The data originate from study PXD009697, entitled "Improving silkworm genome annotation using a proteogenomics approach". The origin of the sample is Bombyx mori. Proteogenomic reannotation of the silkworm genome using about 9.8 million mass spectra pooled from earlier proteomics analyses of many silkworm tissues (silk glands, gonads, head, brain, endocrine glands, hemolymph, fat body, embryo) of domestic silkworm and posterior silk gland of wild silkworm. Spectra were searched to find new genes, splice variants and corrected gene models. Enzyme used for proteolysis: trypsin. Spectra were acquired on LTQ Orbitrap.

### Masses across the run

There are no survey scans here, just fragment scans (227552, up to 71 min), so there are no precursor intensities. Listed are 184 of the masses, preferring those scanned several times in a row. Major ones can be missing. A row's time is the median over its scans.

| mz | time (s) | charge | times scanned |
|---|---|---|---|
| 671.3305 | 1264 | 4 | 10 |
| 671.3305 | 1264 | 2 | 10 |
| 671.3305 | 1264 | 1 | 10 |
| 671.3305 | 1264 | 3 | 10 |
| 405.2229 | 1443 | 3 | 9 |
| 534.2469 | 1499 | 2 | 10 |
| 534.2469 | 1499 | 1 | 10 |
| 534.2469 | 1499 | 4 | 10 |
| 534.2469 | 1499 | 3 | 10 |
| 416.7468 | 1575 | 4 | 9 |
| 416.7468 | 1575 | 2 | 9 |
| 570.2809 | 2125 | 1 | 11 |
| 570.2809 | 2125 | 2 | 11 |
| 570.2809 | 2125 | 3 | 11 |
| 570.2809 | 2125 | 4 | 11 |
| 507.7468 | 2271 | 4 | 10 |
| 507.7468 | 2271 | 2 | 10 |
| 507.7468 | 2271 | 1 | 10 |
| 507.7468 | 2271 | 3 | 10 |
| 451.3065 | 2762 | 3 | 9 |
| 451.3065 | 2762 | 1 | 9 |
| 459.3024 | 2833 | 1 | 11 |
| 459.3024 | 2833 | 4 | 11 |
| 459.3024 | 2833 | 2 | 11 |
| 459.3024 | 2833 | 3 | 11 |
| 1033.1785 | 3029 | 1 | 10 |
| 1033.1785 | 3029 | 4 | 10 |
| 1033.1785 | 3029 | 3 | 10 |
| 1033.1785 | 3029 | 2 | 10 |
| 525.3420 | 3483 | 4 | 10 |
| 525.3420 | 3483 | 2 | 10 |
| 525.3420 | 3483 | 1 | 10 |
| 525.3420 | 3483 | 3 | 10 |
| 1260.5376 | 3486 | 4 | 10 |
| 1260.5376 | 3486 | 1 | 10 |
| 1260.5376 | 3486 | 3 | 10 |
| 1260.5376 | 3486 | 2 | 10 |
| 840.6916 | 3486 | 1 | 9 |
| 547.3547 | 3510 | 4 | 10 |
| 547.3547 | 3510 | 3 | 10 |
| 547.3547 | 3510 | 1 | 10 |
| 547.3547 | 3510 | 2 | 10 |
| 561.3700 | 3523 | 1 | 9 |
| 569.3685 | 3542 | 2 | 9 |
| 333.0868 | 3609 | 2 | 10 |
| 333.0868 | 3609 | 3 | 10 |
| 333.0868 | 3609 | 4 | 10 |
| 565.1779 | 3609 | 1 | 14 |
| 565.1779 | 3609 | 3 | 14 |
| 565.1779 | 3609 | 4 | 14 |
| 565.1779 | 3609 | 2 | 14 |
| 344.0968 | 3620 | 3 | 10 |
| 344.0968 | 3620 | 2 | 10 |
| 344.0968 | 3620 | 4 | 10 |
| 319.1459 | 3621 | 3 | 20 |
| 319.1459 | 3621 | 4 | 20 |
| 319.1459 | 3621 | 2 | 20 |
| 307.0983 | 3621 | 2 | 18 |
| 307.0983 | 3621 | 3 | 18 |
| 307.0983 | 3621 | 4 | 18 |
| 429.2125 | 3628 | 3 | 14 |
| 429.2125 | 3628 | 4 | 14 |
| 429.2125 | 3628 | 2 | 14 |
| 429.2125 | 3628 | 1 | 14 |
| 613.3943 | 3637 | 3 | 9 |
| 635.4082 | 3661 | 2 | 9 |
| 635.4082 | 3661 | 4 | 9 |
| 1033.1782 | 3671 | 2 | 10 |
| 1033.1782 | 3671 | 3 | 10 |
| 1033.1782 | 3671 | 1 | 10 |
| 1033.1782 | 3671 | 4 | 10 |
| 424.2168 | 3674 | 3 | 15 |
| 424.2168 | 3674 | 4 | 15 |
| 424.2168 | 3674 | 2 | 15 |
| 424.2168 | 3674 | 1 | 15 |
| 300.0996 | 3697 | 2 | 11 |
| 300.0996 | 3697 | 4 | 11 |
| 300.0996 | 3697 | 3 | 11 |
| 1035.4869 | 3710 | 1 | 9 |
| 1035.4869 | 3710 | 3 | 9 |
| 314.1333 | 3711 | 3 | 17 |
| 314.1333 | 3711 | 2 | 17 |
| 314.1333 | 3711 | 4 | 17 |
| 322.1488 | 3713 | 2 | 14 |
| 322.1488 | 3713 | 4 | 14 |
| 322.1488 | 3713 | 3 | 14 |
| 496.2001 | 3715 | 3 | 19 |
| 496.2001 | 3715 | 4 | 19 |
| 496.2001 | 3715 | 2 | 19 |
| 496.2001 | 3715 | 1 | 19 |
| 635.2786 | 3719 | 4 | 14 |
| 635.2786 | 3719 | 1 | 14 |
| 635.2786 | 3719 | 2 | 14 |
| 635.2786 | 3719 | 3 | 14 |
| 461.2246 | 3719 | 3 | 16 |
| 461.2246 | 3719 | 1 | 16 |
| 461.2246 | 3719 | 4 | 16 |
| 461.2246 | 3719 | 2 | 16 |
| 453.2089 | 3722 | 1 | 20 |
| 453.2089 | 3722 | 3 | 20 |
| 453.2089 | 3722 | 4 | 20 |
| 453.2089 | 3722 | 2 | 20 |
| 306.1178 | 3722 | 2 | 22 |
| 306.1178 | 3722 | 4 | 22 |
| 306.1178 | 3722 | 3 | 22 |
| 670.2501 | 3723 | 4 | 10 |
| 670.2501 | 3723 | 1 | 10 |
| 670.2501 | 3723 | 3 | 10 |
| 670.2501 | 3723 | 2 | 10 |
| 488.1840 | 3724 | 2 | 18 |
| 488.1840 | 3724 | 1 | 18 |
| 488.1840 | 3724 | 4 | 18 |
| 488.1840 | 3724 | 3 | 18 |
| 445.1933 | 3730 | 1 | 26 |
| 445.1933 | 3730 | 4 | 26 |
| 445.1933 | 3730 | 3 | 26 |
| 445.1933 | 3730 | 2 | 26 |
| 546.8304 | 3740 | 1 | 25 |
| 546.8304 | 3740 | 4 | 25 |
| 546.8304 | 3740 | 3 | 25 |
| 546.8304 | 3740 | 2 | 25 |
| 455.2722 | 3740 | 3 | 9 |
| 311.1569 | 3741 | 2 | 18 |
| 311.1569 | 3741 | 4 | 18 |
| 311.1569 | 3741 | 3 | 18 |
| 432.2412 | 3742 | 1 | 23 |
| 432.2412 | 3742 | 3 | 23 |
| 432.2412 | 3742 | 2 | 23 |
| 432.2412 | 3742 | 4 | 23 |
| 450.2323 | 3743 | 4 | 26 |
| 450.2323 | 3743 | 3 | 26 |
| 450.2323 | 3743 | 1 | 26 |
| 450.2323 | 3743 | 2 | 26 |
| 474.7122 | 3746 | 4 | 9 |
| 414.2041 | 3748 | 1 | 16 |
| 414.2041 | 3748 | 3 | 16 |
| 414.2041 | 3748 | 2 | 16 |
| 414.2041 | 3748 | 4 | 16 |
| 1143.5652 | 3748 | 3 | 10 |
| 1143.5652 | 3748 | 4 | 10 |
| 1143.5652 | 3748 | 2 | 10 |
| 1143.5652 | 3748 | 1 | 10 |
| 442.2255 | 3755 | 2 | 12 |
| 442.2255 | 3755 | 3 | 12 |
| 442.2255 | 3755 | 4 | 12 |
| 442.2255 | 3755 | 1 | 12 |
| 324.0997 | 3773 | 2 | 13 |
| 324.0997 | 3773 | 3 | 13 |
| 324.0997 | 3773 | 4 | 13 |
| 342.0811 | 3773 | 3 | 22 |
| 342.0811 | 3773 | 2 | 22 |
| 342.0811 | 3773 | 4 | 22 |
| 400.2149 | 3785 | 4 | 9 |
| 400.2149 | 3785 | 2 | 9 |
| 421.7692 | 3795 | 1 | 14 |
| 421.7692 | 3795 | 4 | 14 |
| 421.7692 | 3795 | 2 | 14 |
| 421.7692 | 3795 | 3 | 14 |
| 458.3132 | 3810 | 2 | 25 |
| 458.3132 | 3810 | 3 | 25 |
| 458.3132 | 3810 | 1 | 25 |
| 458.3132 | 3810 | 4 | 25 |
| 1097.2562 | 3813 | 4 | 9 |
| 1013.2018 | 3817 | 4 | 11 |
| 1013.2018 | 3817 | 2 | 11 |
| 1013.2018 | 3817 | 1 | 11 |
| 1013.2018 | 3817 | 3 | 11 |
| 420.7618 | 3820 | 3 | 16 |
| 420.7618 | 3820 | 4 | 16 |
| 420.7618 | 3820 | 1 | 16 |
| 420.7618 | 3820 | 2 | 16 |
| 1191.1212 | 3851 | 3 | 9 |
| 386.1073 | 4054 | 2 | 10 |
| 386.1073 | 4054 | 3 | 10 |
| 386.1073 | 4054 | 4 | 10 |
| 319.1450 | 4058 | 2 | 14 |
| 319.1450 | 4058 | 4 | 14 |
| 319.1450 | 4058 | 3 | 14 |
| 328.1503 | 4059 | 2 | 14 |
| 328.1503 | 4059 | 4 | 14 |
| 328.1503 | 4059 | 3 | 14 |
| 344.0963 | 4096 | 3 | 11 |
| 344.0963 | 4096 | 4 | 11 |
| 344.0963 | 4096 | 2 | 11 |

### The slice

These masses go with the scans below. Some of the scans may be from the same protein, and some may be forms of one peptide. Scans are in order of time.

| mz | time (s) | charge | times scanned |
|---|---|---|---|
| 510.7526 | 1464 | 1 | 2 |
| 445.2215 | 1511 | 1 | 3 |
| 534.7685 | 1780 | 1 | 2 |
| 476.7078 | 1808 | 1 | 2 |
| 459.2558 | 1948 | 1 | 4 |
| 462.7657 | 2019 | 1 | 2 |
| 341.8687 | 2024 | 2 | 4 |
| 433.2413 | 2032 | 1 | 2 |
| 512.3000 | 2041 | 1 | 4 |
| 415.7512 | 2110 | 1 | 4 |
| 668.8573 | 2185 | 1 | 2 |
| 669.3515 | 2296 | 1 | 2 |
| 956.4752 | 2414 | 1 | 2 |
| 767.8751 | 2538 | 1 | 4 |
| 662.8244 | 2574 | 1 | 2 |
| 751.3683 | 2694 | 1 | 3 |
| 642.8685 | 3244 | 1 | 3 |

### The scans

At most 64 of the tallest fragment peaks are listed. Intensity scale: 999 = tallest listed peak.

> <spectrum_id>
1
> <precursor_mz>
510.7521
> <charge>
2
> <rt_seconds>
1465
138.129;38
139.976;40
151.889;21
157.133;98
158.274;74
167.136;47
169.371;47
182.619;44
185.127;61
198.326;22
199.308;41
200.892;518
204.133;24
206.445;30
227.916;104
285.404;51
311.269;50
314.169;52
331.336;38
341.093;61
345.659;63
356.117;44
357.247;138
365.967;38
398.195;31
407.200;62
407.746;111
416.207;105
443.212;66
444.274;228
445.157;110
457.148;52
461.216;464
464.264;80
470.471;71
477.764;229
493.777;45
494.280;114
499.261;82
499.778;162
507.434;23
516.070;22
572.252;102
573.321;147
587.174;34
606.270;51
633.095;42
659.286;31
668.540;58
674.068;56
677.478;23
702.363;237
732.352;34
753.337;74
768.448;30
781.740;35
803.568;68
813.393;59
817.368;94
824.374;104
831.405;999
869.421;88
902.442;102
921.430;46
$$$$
Peak labels:
- y2 +GK, 204.133
- y6, 606.270
- y7 +F, 753.337
- y8 +A, 824.374
- y9 +P, 921.430
- y9++, 461.216
- b8, 817.368
ID: VPAFESADGK
ID confidence: fairly high, 90%
From: Elongation factor 1-gamma (692391, A0A8R2DL95)

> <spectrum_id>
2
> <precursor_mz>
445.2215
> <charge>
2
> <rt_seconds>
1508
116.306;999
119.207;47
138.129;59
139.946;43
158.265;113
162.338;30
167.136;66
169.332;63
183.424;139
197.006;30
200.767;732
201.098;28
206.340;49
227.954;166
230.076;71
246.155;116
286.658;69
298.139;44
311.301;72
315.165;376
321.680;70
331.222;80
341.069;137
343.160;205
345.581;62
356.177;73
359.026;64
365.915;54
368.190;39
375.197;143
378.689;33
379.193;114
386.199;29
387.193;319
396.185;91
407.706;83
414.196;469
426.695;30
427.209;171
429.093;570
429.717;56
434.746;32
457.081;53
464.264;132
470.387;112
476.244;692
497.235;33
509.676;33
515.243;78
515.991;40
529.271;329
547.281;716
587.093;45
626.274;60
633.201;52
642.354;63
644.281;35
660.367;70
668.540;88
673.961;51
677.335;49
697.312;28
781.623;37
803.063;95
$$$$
Peak labels:
- y2 +AR, 246.155
- y3 +Q(deam), 375.197
- y4 +T, 476.244
- y5 +A, 547.281
- y6 +L, 660.367
- b3 +GGD, 230.076
- b4 +L, 343.160
- b5 +A, 414.196
- b6 +T, 515.243
- b7 +Q(deam), 644.281
- y5-H2O, 529.271
- y6-H2O, 642.354
- y6-H2O++, 321.680
- y7-H2O++, 379.193
- y8-H2O++, 407.706
- b5-H2O, 396.185
- b6-H2O, 497.235
- b7-H2O, 626.274
- b8-H2O, 697.312
- a4, 315.165
- a5, 386.199
ID: GGDLATQ(deam)AR
ID confidence: high, 99%
From: Elongation factor 1-gamma (692391, A0A8R2DL95)

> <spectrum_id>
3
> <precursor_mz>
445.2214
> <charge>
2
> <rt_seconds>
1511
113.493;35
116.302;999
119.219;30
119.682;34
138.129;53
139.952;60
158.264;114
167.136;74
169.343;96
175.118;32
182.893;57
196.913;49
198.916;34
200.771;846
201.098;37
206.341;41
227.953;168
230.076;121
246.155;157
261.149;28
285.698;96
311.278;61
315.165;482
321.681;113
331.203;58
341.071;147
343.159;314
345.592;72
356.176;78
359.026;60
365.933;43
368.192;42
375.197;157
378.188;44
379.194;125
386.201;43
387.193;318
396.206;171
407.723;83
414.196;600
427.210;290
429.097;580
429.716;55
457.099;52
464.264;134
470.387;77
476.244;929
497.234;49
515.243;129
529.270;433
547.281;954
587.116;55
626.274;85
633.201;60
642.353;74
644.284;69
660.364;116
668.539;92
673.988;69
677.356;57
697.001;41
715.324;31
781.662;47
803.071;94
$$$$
The same precursor as scan 2 and at about the same time. Recurring here: that scan's b5, b6, b7, y2, y3, y4, y5 and y6.
Peak labels:
- y1 +R, 175.118
- y2 +A, 246.155
- y3 +Q(deam), 375.197
- y4 +T, 476.244
- y5 +A, 547.281
- y6 +L, 660.364
- b3 +GGD, 230.076
- b4 +L, 343.159
- b5 +A, 414.196
- b6 +T, 515.243
- b7 +Q(deam), 644.284
- b8 +A, 715.324
- y5-H2O, 529.270
- y6-H2O, 642.353
- y6-H2O++, 321.681
- y7-H2O++, 379.194
- b6-H2O, 497.234
- b7-H2O, 626.274
- a4, 315.165
- a5, 386.201
ID: GGDLATQ(deam)AR
ID confidence: high, 99%
From: Elongation factor 1-gamma (692391, A0A8R2DL95)

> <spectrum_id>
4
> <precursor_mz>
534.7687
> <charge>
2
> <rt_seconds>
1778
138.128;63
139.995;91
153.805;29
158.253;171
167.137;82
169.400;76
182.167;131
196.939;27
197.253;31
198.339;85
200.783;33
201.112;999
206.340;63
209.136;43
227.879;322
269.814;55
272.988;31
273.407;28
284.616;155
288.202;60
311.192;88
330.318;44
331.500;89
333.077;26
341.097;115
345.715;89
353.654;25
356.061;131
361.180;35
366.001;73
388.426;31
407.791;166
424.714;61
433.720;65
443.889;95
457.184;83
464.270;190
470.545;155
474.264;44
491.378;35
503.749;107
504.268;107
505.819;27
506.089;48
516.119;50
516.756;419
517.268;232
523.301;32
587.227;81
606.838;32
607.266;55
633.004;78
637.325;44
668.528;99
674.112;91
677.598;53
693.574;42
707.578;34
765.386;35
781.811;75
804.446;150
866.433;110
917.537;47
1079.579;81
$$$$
Peak labels:
- y3 +AN(deam)R, 361.180
- y4 +I, 474.264
- y5 +Y, 637.325
- y7 +GA, 765.386
- y8 +T, 866.433
- y8++, 433.720
- y8-H2O++, 424.714
ID: TTTGAYIAN(deam)R
ID confidence: medium, 70%
From: proteasome endopeptidase complex (101745852, A0A8R2AJY8), if the peptide is right

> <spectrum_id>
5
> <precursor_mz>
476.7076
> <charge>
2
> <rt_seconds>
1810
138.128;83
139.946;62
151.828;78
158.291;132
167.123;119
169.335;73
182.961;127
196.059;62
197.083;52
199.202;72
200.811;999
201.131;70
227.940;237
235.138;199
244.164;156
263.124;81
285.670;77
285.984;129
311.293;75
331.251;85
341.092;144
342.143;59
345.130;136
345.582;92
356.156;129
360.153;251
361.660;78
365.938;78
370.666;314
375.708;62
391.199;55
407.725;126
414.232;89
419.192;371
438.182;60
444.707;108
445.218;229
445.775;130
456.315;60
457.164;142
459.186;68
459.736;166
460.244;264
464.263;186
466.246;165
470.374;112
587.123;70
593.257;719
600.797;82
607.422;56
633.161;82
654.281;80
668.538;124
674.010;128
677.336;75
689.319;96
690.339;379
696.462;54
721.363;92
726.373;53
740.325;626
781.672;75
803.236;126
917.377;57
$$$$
Peak labels:
- y2 +PK, 244.164
- y3 +M(ox), 391.199
- y5 +DS, 593.257
- y6 +F, 740.325
- y6++, 370.666
- y7++ +P, 419.192
- b3 +DPF, 360.153
- y4-CH4SO, 414.232
- y6-H2O++, 361.660
- b3-H2O, 342.143
- precursor-CH4SO++, 444.707
ID: DPFDSM(ox)PK
ID confidence: high, 99%
From: Elongation factor 1-gamma (692391, A0A8R2DL95)

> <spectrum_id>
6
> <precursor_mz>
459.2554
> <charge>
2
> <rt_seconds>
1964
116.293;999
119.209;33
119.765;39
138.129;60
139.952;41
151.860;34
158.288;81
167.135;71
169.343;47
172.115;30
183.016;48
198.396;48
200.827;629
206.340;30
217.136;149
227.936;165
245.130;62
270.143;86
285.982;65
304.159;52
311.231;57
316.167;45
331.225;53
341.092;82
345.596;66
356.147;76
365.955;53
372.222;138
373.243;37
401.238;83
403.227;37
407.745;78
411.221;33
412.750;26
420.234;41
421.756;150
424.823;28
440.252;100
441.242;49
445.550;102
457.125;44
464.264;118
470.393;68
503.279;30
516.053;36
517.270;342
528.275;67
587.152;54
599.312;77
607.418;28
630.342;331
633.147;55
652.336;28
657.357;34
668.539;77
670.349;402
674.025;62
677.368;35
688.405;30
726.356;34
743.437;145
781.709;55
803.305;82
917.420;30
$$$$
Peak labels:
- y2 +Q(deam)R, 304.159
- y3 +V, 403.227
- y4 +N, 517.270
- y6 +LI, 743.437
- y6++, 372.222
- b4, 401.238
- b3-H2O, 270.143
- b7-NH3, 726.356
- a4, 373.243
ID: SSLINVQ(deam)R
ID confidence: low, 60%
From: Elongation factor 1-gamma (692391, A0A8R2DL95), if the peptide is right

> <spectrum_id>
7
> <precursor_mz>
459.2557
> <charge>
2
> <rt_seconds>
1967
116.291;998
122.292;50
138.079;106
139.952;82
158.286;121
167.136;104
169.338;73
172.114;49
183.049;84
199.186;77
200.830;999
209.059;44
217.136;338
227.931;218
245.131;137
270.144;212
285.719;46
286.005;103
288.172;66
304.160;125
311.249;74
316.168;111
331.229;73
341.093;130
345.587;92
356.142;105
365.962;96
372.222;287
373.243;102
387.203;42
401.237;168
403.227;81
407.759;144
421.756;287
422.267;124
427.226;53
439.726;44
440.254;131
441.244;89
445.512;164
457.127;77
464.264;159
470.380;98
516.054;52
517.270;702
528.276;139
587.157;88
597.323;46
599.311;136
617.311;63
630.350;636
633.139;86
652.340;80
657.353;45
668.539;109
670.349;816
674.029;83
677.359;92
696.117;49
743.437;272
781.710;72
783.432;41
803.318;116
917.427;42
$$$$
Peak labels:
- y2 +Q(deam)R, 304.160
- y3 +V, 403.227
- y4 +N, 517.270
- y5 +I, 630.350
- y6 +L, 743.437
- y6++, 372.222
- b4, 401.237
- b3-H2O, 270.144
- b6-NH3, 597.323
- a4, 373.243
ID: SSLINVQ(deam)R
ID confidence: high, 99%
From: Elongation factor 1-gamma (692391, A0A8R2DL95)

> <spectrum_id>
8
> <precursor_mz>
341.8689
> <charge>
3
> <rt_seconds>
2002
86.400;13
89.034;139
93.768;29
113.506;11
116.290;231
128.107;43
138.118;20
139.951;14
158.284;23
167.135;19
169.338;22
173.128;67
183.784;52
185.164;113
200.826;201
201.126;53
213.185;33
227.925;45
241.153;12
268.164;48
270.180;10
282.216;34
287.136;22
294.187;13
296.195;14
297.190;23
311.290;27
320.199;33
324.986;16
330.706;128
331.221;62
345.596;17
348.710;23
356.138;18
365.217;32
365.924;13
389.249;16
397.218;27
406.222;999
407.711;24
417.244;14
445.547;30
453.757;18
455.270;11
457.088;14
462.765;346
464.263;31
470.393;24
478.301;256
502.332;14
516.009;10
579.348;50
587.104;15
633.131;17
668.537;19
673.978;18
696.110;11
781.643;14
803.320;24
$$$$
Peak labels:
- y3 +LTR, 389.249
- y4 +L, 502.332
- y5++ +H, 320.199
- y6++ +G, 348.710
- y7++ +D, 406.222
- y8++ +L, 462.765
- y7-H2O++, 397.218
- y8-H2O++, 453.757
- a2, 185.164
ID: VLDGHLLTR
ID confidence: high, 99%
From: Elongation factor 1-gamma (692391, A0A8R2DL95)

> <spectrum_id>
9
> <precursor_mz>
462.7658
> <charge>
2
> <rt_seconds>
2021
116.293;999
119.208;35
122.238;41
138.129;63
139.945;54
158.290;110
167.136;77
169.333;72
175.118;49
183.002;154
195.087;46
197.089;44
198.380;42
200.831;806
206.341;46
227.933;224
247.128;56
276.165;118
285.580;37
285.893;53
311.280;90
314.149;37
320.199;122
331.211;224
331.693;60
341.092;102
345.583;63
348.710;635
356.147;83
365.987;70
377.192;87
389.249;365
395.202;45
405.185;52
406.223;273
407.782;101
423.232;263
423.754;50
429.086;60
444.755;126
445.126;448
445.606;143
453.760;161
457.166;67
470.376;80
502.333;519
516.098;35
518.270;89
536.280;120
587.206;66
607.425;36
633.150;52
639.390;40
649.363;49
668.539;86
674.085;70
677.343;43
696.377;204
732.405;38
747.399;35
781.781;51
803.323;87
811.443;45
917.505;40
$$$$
Relative to scan 8, the neutral mass is about 99.07 Da lighter. The peaks in common include scan 8's y3, y4, y5++, y6++ and y7++.
Peak labels:
- y1 +R, 175.118
- y2 +T, 276.165
- y3 +L, 389.249
- y4 +L, 502.333
- y5 +H, 639.390
- y5++, 320.199
- y6++ +G, 348.710
- y7 +D, 811.443
- y7++, 406.223
- b5, 536.280
- b6 +L, 649.363
- b4-H2O, 405.185
- b5-H2O, 518.270
- b7-H2O, 732.405
- precursor-H2O++, 453.760
ID: LDGHLLTR
ID confidence: high, 99%
From: Elongation factor 1-gamma (692391, A0A8R2DL95)

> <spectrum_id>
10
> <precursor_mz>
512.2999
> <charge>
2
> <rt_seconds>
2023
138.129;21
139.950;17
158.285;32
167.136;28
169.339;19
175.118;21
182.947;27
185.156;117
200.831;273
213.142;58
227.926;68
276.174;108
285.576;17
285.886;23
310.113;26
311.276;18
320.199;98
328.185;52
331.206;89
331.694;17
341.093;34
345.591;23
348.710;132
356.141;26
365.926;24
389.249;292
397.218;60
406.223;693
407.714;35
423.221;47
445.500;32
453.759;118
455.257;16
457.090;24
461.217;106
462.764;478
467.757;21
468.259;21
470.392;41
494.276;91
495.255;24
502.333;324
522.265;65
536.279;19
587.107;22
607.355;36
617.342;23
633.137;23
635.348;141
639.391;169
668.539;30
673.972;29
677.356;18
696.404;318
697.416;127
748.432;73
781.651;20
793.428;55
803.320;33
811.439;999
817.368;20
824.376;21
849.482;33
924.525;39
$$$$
Same neutral mass as scan 8, at another charge and at about the same time. The peaks in common include scan 8's y3, y4, y5++, y6++, y7++ and y8++.
Peak labels:
- y1 +R, 175.118
- y3 +LT, 389.249
- y4 +L, 502.333
- y5 +H, 639.391
- y5++, 320.199
- y6++ +G, 348.710
- y7 +D, 811.439
- y7++, 406.223
- y8 +L, 924.525
- y8++, 462.764
- b3 +VLD, 328.185
- b5 +GH, 522.265
- b6 +L, 635.348
- b7 +L, 748.432
- b8 +T, 849.482
- y7-H2O, 793.428
- y7-H2O++, 397.218
- y8-H2O++, 453.759
- b6-H2O, 617.342
- a6, 607.355
- internal DGH, 310.113
ID: VLDGHLLTR
ID confidence: high, 99%
From: Elongation factor 1-gamma (692391, A0A8R2DL95)

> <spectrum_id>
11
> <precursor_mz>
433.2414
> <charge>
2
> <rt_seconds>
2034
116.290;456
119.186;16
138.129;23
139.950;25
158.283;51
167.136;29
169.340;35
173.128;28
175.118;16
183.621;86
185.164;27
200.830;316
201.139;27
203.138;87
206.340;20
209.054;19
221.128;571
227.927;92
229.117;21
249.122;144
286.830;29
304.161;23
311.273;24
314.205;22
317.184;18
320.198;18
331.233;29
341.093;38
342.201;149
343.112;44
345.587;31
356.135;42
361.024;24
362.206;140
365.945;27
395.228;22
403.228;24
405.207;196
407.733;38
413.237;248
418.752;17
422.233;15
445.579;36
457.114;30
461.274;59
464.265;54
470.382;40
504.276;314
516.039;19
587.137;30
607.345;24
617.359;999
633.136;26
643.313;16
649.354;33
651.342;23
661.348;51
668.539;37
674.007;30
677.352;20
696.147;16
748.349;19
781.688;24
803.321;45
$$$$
Peak labels:
- y1 +R, 175.118
- y2 +E, 304.161
- y3 +T, 405.207
- y4 +V, 504.276
- y5 +L, 617.359
- b2 +TF, 249.122
- b3 +L, 362.206
- b4 +V, 461.274
- a2, 221.128
- internal LVT, 314.205
ID: TFLVTER
ID confidence: low, 60%
From: Elongation factor 1-gamma (692391, A0A8R2DL95), if the peptide is right

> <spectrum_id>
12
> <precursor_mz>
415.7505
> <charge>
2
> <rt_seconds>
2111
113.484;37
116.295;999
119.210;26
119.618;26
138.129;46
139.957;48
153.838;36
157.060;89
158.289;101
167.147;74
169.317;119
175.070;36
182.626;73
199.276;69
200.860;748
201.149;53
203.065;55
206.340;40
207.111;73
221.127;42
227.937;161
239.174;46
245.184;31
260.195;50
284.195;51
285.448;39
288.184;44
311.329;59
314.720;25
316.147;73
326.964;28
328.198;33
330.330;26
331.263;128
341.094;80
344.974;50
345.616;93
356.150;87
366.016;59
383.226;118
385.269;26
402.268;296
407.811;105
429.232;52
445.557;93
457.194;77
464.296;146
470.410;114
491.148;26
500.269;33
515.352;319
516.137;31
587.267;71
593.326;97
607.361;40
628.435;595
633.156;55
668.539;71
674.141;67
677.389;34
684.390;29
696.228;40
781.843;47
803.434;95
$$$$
Peak labels:
- y2 +LK, 260.195
- y4 +AA, 402.268
- y5 +L, 515.352
- y6 +L, 628.435
- y6++, 314.720
- b2 +SD, 203.065
- b3 +L, 316.147
- b4 +L, 429.232
- b5 +A, 500.269
- b7 +AL, 684.390
- a2, 175.070
ID: SDLLAALK
ID confidence: high, 99%
From: Elongation factor 1-gamma (692391, A0A8R2DL95)

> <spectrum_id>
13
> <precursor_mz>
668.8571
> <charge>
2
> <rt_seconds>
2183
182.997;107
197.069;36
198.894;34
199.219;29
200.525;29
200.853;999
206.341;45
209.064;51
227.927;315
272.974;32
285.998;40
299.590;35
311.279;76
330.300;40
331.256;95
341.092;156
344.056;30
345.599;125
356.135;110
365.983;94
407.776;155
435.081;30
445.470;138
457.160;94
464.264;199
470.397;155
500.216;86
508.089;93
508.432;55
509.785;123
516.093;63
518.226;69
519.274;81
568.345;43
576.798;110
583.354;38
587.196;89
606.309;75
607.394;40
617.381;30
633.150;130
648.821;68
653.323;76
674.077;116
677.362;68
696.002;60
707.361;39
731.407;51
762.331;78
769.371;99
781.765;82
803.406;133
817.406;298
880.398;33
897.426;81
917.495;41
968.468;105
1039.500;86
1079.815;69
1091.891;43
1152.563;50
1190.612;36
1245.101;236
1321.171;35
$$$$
Peak labels:
- y5, 519.274
- y6 +S, 606.309
- y7 +Y, 769.371
- y8 +Q, 897.426
- y9 +A, 968.468
- y10 +A, 1039.500
- y11++ +I, 576.798
- b6, 568.345
- b7 +Y, 731.407
- b12, 1190.612
- y8-NH3, 880.398
ID: ALIAAQYSGTDVK
ID confidence: fairly high, 90%
From: Elongation factor 1-gamma (692391, A0A8R2DL95)

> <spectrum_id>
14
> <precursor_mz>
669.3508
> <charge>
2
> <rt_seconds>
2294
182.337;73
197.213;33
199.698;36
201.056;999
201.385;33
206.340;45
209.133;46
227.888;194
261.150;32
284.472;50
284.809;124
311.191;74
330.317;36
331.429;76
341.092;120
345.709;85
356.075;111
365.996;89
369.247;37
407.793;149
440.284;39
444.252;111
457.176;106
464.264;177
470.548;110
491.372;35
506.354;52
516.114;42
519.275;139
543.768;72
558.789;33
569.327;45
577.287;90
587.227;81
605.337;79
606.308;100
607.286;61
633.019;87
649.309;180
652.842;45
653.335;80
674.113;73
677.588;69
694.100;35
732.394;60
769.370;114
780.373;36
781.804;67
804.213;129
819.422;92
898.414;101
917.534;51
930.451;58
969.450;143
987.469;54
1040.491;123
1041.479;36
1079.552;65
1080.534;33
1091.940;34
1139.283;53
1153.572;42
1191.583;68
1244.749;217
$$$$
Relative to scan 13, this peptide measures about 0.99 Da heavier. Recurring here: that scan's y5, y6 and y7. Shifted by that mass: that scan's b6 to 569.327, b7 to 732.394, b12 to 1191.583, y8 to 898.414, y9 to 969.450.
Peak labels:
- y5, 519.275
- y6 +S, 606.308
- y7 +Y, 769.370
- y8 +Q(deam), 898.414
- y9 +A, 969.450
- y10 +A, 1040.491
- y11 +I, 1153.572
- y11++, 577.287
- b4, 369.247
- b5 +A, 440.284
- b6 +Q(deam), 569.327
- b7 +Y, 732.394
- b8 +S, 819.422
- b12, 1191.583
ID: ALIAAQ(deam)YSGTDVK
ID confidence: high, 99%
From: Elongation factor 1-gamma (692391, A0A8R2DL95)

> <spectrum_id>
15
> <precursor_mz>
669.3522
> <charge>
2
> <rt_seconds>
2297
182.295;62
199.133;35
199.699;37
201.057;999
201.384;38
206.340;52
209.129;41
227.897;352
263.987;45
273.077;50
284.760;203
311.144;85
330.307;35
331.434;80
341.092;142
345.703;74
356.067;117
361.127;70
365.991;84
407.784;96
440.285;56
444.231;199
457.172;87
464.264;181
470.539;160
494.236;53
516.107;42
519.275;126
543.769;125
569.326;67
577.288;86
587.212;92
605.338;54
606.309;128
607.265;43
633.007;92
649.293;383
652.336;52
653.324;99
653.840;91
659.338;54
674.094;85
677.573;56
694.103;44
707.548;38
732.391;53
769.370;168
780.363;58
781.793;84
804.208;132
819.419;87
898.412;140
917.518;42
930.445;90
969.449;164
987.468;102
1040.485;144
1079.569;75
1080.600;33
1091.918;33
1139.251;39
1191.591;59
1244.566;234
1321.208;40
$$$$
Same precursor as scan 14 and at about the same time. Shared peaks include scan 14's b12, y5, y6, y7, y8, y9, y10 and y11++.
Peak labels:
- y5, 519.275
- y6 +S, 606.309
- y7 +Y, 769.370
- y8 +Q(deam), 898.412
- y9 +A, 969.449
- y10 +A, 1040.485
- y11++ +I, 577.288
- b5, 440.285
- b6 +Q(deam), 569.326
- b7 +Y, 732.391
- b8 +S, 819.419
- b12, 1191.591
ID: ALIAAQ(deam)YSGTDVK
ID confidence: high, 99%
From: Elongation factor 1-gamma (692391, A0A8R2DL95)

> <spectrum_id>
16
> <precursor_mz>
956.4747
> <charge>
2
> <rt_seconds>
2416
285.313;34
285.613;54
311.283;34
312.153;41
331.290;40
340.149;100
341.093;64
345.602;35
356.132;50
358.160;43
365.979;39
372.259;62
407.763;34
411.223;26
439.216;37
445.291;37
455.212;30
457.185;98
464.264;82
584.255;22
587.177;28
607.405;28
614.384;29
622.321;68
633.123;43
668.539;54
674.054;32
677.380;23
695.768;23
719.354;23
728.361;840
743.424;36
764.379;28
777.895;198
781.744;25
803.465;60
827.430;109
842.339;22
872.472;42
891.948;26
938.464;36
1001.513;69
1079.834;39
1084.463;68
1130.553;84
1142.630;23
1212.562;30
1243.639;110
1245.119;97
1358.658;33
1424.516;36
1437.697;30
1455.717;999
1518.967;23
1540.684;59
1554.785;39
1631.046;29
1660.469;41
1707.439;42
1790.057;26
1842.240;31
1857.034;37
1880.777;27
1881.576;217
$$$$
Peak labels:
- y3 +KPK, 372.259
- y5 +LE, 614.384
- y6 +E, 743.424
- y7 +E, 872.472
- y8 +E, 1001.513
- y9 +E, 1130.553
- y10 +L, 1243.639
- y10++, 622.321
- y11 +D, 1358.658
- y12 +P, 1455.717
- y12++, 728.361
- y13 +V, 1554.785
- y13++, 777.895
- y14++ +V, 827.430
- y15++ +E, 891.948
- b3 +EEV, 358.160
- b13, 1540.684
- y12-H2O, 1437.697
- y12-H2O++, 719.354
- b3-H2O, 340.149
- b4-H2O, 439.216
- b7-H2O, 764.379
- internal VPD, 312.153
- internal VVPD, 411.223
- internal PDLE, 455.212
- internal PDLEE, 584.255
ID: EEVVPDLEEEELEKPK
ID confidence: high, 99%
From: Elongation factor 1-gamma (692391, A0A8R2DL95)

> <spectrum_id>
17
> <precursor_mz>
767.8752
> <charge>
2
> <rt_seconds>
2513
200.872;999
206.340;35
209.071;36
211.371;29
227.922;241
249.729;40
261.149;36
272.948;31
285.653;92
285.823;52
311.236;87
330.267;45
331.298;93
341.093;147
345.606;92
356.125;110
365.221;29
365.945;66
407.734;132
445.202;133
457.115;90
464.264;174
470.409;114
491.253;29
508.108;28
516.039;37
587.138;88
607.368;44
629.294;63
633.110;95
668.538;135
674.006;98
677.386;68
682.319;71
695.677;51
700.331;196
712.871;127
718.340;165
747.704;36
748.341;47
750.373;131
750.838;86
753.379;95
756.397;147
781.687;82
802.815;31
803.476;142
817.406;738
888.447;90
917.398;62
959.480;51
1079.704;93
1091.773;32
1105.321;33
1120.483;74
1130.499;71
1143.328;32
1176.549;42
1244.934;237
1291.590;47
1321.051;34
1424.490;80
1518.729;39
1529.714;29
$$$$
Peak labels:
- y7, 817.406
- y8 +A, 888.447
- y9 +A, 959.480
- y10 +C[+58.0055], 1120.483
- b7, 718.340
- b11, 1176.549
- b12 +D, 1291.590
- b6-H2O, 629.294
- b7-H2O, 700.331
ID: SLTLC[+58.0055]AAPPTYDPK
ID confidence: medium, 65%
From: Elongation factor 1-gamma (692391, A0A8R2DL95), if the peptide is right

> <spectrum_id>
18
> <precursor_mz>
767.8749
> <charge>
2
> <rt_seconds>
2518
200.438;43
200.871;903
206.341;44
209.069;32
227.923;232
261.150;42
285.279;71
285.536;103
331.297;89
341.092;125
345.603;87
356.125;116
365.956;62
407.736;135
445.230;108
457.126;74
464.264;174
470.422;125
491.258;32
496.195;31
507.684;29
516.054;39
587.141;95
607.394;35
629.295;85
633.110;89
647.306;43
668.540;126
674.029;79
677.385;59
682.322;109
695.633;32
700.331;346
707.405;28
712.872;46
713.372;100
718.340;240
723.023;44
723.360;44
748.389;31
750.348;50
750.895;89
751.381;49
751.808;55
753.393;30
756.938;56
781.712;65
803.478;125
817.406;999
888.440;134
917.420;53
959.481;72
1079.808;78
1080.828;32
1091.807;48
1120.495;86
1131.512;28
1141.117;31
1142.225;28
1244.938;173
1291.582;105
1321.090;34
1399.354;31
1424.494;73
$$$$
Peak labels:
- y7, 817.406
- y8 +A, 888.440
- y9 +A, 959.481
- y10 +C[+58.0055], 1120.495
- b6, 647.306
- b7 +A, 718.340
- b12, 1291.582
- b6-H2O, 629.295
- b7-H2O, 700.331
ID: SLTLC[+58.0055]AAPPTYDPK
ID confidence: low, 60%
From: Elongation factor 1-gamma (692391, A0A8R2DL95), if the peptide is right

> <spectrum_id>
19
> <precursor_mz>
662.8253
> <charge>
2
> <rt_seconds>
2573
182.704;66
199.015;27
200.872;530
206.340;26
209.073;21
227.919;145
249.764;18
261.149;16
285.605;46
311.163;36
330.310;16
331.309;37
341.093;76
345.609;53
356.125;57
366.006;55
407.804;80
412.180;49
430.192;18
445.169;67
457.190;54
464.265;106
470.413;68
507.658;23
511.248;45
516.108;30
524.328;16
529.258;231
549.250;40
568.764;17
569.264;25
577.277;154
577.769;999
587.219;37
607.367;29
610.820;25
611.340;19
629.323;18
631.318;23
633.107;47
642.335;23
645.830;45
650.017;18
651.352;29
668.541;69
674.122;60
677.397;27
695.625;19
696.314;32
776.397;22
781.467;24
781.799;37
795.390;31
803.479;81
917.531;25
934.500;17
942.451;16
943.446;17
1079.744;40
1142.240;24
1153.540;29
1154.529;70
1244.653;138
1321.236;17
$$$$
Peak labels:
- y5, 549.250
- y6 +F, 696.314
- y7 +V, 795.390
- y8 +F, 942.451
- y10 +PN(deam), 1154.529
- y10++, 577.769
- b6, 629.323
- b7 +F, 776.397
- y10-H2O++, 568.764
- y10-NH3++, 569.264
- y8 isotope, 943.446
ID: VAPN(deam)FVFGETN(deam)K
ID confidence: low, 40%
From: Elongation factor 1-gamma (692391, A0A8R2DL95), if the peptide is right

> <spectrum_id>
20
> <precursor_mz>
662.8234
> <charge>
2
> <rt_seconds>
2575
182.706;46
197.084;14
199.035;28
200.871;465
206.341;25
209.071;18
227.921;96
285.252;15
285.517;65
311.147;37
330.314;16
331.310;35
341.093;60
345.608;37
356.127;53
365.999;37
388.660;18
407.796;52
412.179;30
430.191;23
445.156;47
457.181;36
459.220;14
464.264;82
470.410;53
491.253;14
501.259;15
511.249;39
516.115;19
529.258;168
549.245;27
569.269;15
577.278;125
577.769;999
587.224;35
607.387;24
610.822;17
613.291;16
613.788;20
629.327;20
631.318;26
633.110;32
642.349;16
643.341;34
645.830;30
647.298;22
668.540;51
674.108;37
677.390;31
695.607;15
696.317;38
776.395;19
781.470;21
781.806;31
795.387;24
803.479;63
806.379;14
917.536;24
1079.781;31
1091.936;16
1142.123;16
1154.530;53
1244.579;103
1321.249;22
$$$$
Peak labels:
- y5, 549.245
- y6 +F, 696.317
- y7 +V, 795.387
- y10 +PN(deam)F, 1154.530
- y10++, 577.769
- y11++ +A, 613.291
- b6, 629.327
- b7 +F, 776.395
- internal PN(deam)FV, 459.220
- y11++ isotope, 613.788
ID: VAPN(deam)FVFGETN(deam)K
ID confidence: low, 50%
From: Elongation factor 1-gamma (692391, A0A8R2DL95), if the peptide is right

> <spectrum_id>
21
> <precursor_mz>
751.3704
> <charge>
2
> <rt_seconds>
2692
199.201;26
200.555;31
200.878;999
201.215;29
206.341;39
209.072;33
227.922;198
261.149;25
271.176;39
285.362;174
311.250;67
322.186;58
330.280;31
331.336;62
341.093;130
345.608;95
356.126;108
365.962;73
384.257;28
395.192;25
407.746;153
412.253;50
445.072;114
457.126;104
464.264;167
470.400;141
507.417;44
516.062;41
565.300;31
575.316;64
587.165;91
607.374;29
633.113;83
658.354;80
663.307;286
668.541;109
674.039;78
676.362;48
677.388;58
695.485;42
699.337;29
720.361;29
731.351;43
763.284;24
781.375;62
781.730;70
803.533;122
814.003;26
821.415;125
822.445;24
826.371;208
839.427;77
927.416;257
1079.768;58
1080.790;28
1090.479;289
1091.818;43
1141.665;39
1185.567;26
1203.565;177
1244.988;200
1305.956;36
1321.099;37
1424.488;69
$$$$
Peak labels:
- y2 +FR, 322.186
- y5 +PEN(deam), 663.307
- y6 +Y, 826.371
- y7 +T, 927.416
- y8 +Y, 1090.479
- y9 +L, 1203.565
- b5, 412.253
- b6 +Y, 575.316
- b7 +T, 676.362
- b8 +Y, 839.427
- b7-H2O, 658.354
- b8-H2O, 821.415
- a5, 384.257
ID: AAGVLYTYPEN(deam)FR
ID confidence: fairly high, 95%
From: Elongation factor 1-gamma (692391, A0A8R2DL95)

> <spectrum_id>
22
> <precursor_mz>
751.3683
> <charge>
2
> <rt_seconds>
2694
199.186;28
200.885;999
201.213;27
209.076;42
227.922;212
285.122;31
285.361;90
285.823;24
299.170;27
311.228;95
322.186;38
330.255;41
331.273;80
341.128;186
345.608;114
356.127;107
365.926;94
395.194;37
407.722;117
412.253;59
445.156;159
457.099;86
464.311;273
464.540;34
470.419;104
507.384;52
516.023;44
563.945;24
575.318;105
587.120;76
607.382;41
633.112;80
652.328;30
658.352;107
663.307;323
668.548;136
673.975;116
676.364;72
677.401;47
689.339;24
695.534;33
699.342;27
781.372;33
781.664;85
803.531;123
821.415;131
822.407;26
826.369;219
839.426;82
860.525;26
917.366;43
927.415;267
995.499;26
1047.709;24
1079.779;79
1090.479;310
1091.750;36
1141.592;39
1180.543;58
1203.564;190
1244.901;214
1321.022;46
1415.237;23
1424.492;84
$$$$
Same precursor as scan 21 and at about the same time. The peaks in common include scan 21's b7, b8, y2, y5, y6, y7, y8 and y9.
Peak labels:
- y2 +FR, 322.186
- y5 +PEN(deam), 663.307
- y6 +Y, 826.369
- y7 +T, 927.415
- y8 +Y, 1090.479
- y9 +L, 1203.564
- b4, 299.170
- b5 +L, 412.253
- b6 +Y, 575.318
- b7 +T, 676.364
- b8 +Y, 839.426
- b11 +PEN(deam), 1180.543
- b7-H2O, 658.352
- b8-H2O, 821.415
ID: AAGVLYTYPEN(deam)FR
ID confidence: fairly high, 95%
From: Elongation factor 1-gamma (692391, A0A8R2DL95)

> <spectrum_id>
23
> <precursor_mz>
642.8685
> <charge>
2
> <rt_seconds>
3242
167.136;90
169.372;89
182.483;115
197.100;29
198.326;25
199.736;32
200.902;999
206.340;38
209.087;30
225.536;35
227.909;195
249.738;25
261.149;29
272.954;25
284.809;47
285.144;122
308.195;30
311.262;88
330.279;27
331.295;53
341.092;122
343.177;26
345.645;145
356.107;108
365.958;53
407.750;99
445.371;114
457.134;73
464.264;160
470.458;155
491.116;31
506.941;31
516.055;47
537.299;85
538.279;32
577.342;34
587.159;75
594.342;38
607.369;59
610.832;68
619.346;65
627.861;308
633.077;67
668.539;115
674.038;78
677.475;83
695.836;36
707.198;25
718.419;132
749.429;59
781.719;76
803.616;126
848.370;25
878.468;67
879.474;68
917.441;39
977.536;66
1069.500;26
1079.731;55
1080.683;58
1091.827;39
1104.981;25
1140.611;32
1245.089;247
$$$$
Peak labels:
- y5, 577.342
- y7 +TA, 749.429
- y8 +E, 878.468
- y9 +V, 977.536
- y11++ +PL, 594.342
- b3 +PPL, 308.195
- y10-NH3++, 537.299
- b6-H2O, 619.346
- y8 isotope, 879.474
ID: PPLVETAAAIFR
ID confidence: medium, 80%
From: proteasome endopeptidase complex (101745852, A0A8R2AJY8), if the peptide is right

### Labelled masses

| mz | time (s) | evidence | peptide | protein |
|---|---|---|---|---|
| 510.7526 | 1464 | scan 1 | VPAFESADGK | Elongation factor 1-gamma (A0A8R2DL95) |
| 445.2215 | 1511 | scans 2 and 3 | GGDLATQ(deam)AR | Elongation factor 1-gamma (A0A8R2DL95) |
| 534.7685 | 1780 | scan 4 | TTTGAYIAN(deam)R (uncertain) | proteasome endopeptidase complex (A0A8R2AJY8), if the peptide is right |
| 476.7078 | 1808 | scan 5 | DPFDSM(ox)PK | Elongation factor 1-gamma (A0A8R2DL95) |
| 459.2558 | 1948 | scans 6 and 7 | SSLINVQ(deam)R | Elongation factor 1-gamma (A0A8R2DL95) |
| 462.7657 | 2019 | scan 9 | LDGHLLTR | Elongation factor 1-gamma (A0A8R2DL95) |
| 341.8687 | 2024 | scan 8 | VLDGHLLTR | Elongation factor 1-gamma (A0A8R2DL95) |
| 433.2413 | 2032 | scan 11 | TFLVTER (uncertain) | Elongation factor 1-gamma (A0A8R2DL95), if the peptide is right |
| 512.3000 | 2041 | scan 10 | VLDGHLLTR | Elongation factor 1-gamma (A0A8R2DL95) |
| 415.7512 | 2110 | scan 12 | SDLLAALK | Elongation factor 1-gamma (A0A8R2DL95) |
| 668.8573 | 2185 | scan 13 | ALIAAQYSGTDVK | Elongation factor 1-gamma (A0A8R2DL95) |
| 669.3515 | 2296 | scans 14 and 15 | ALIAAQ(deam)YSGTDVK | Elongation factor 1-gamma (A0A8R2DL95) |
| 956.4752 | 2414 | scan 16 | EEVVPDLEEEELEKPK | Elongation factor 1-gamma (A0A8R2DL95) |
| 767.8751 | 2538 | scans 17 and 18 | SLTLC[+58.0055]AAPPTYDPK (uncertain) | Elongation factor 1-gamma (A0A8R2DL95), if the peptide is right |
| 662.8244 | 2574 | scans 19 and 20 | VAPN(deam)FVFGETN(deam)K (only a guess) | Elongation factor 1-gamma (A0A8R2DL95), if the peptide is right |
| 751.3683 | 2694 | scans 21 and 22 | AAGVLYTYPEN(deam)FR | Elongation factor 1-gamma (A0A8R2DL95) |
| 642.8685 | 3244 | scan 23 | PPLVETAAAIFR (uncertain) | proteasome endopeptidase complex (A0A8R2AJY8), if the peptide is right |

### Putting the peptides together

- Scans 1, 2, 3, 5, 7, 8, 9, 10, 12, 13, 14, 15, 16, 21 and 22: 10 peptides of Elongation factor 1-gamma (692391, A0A8R2DL95). These scans cover residues 47-59, 63-75, 100-109, 129-137, 176-192, 225-232, 292-307 and 311-318 of its 468 residues. Scans 6, 11, 17, 18, 19 and 20 may belong here too.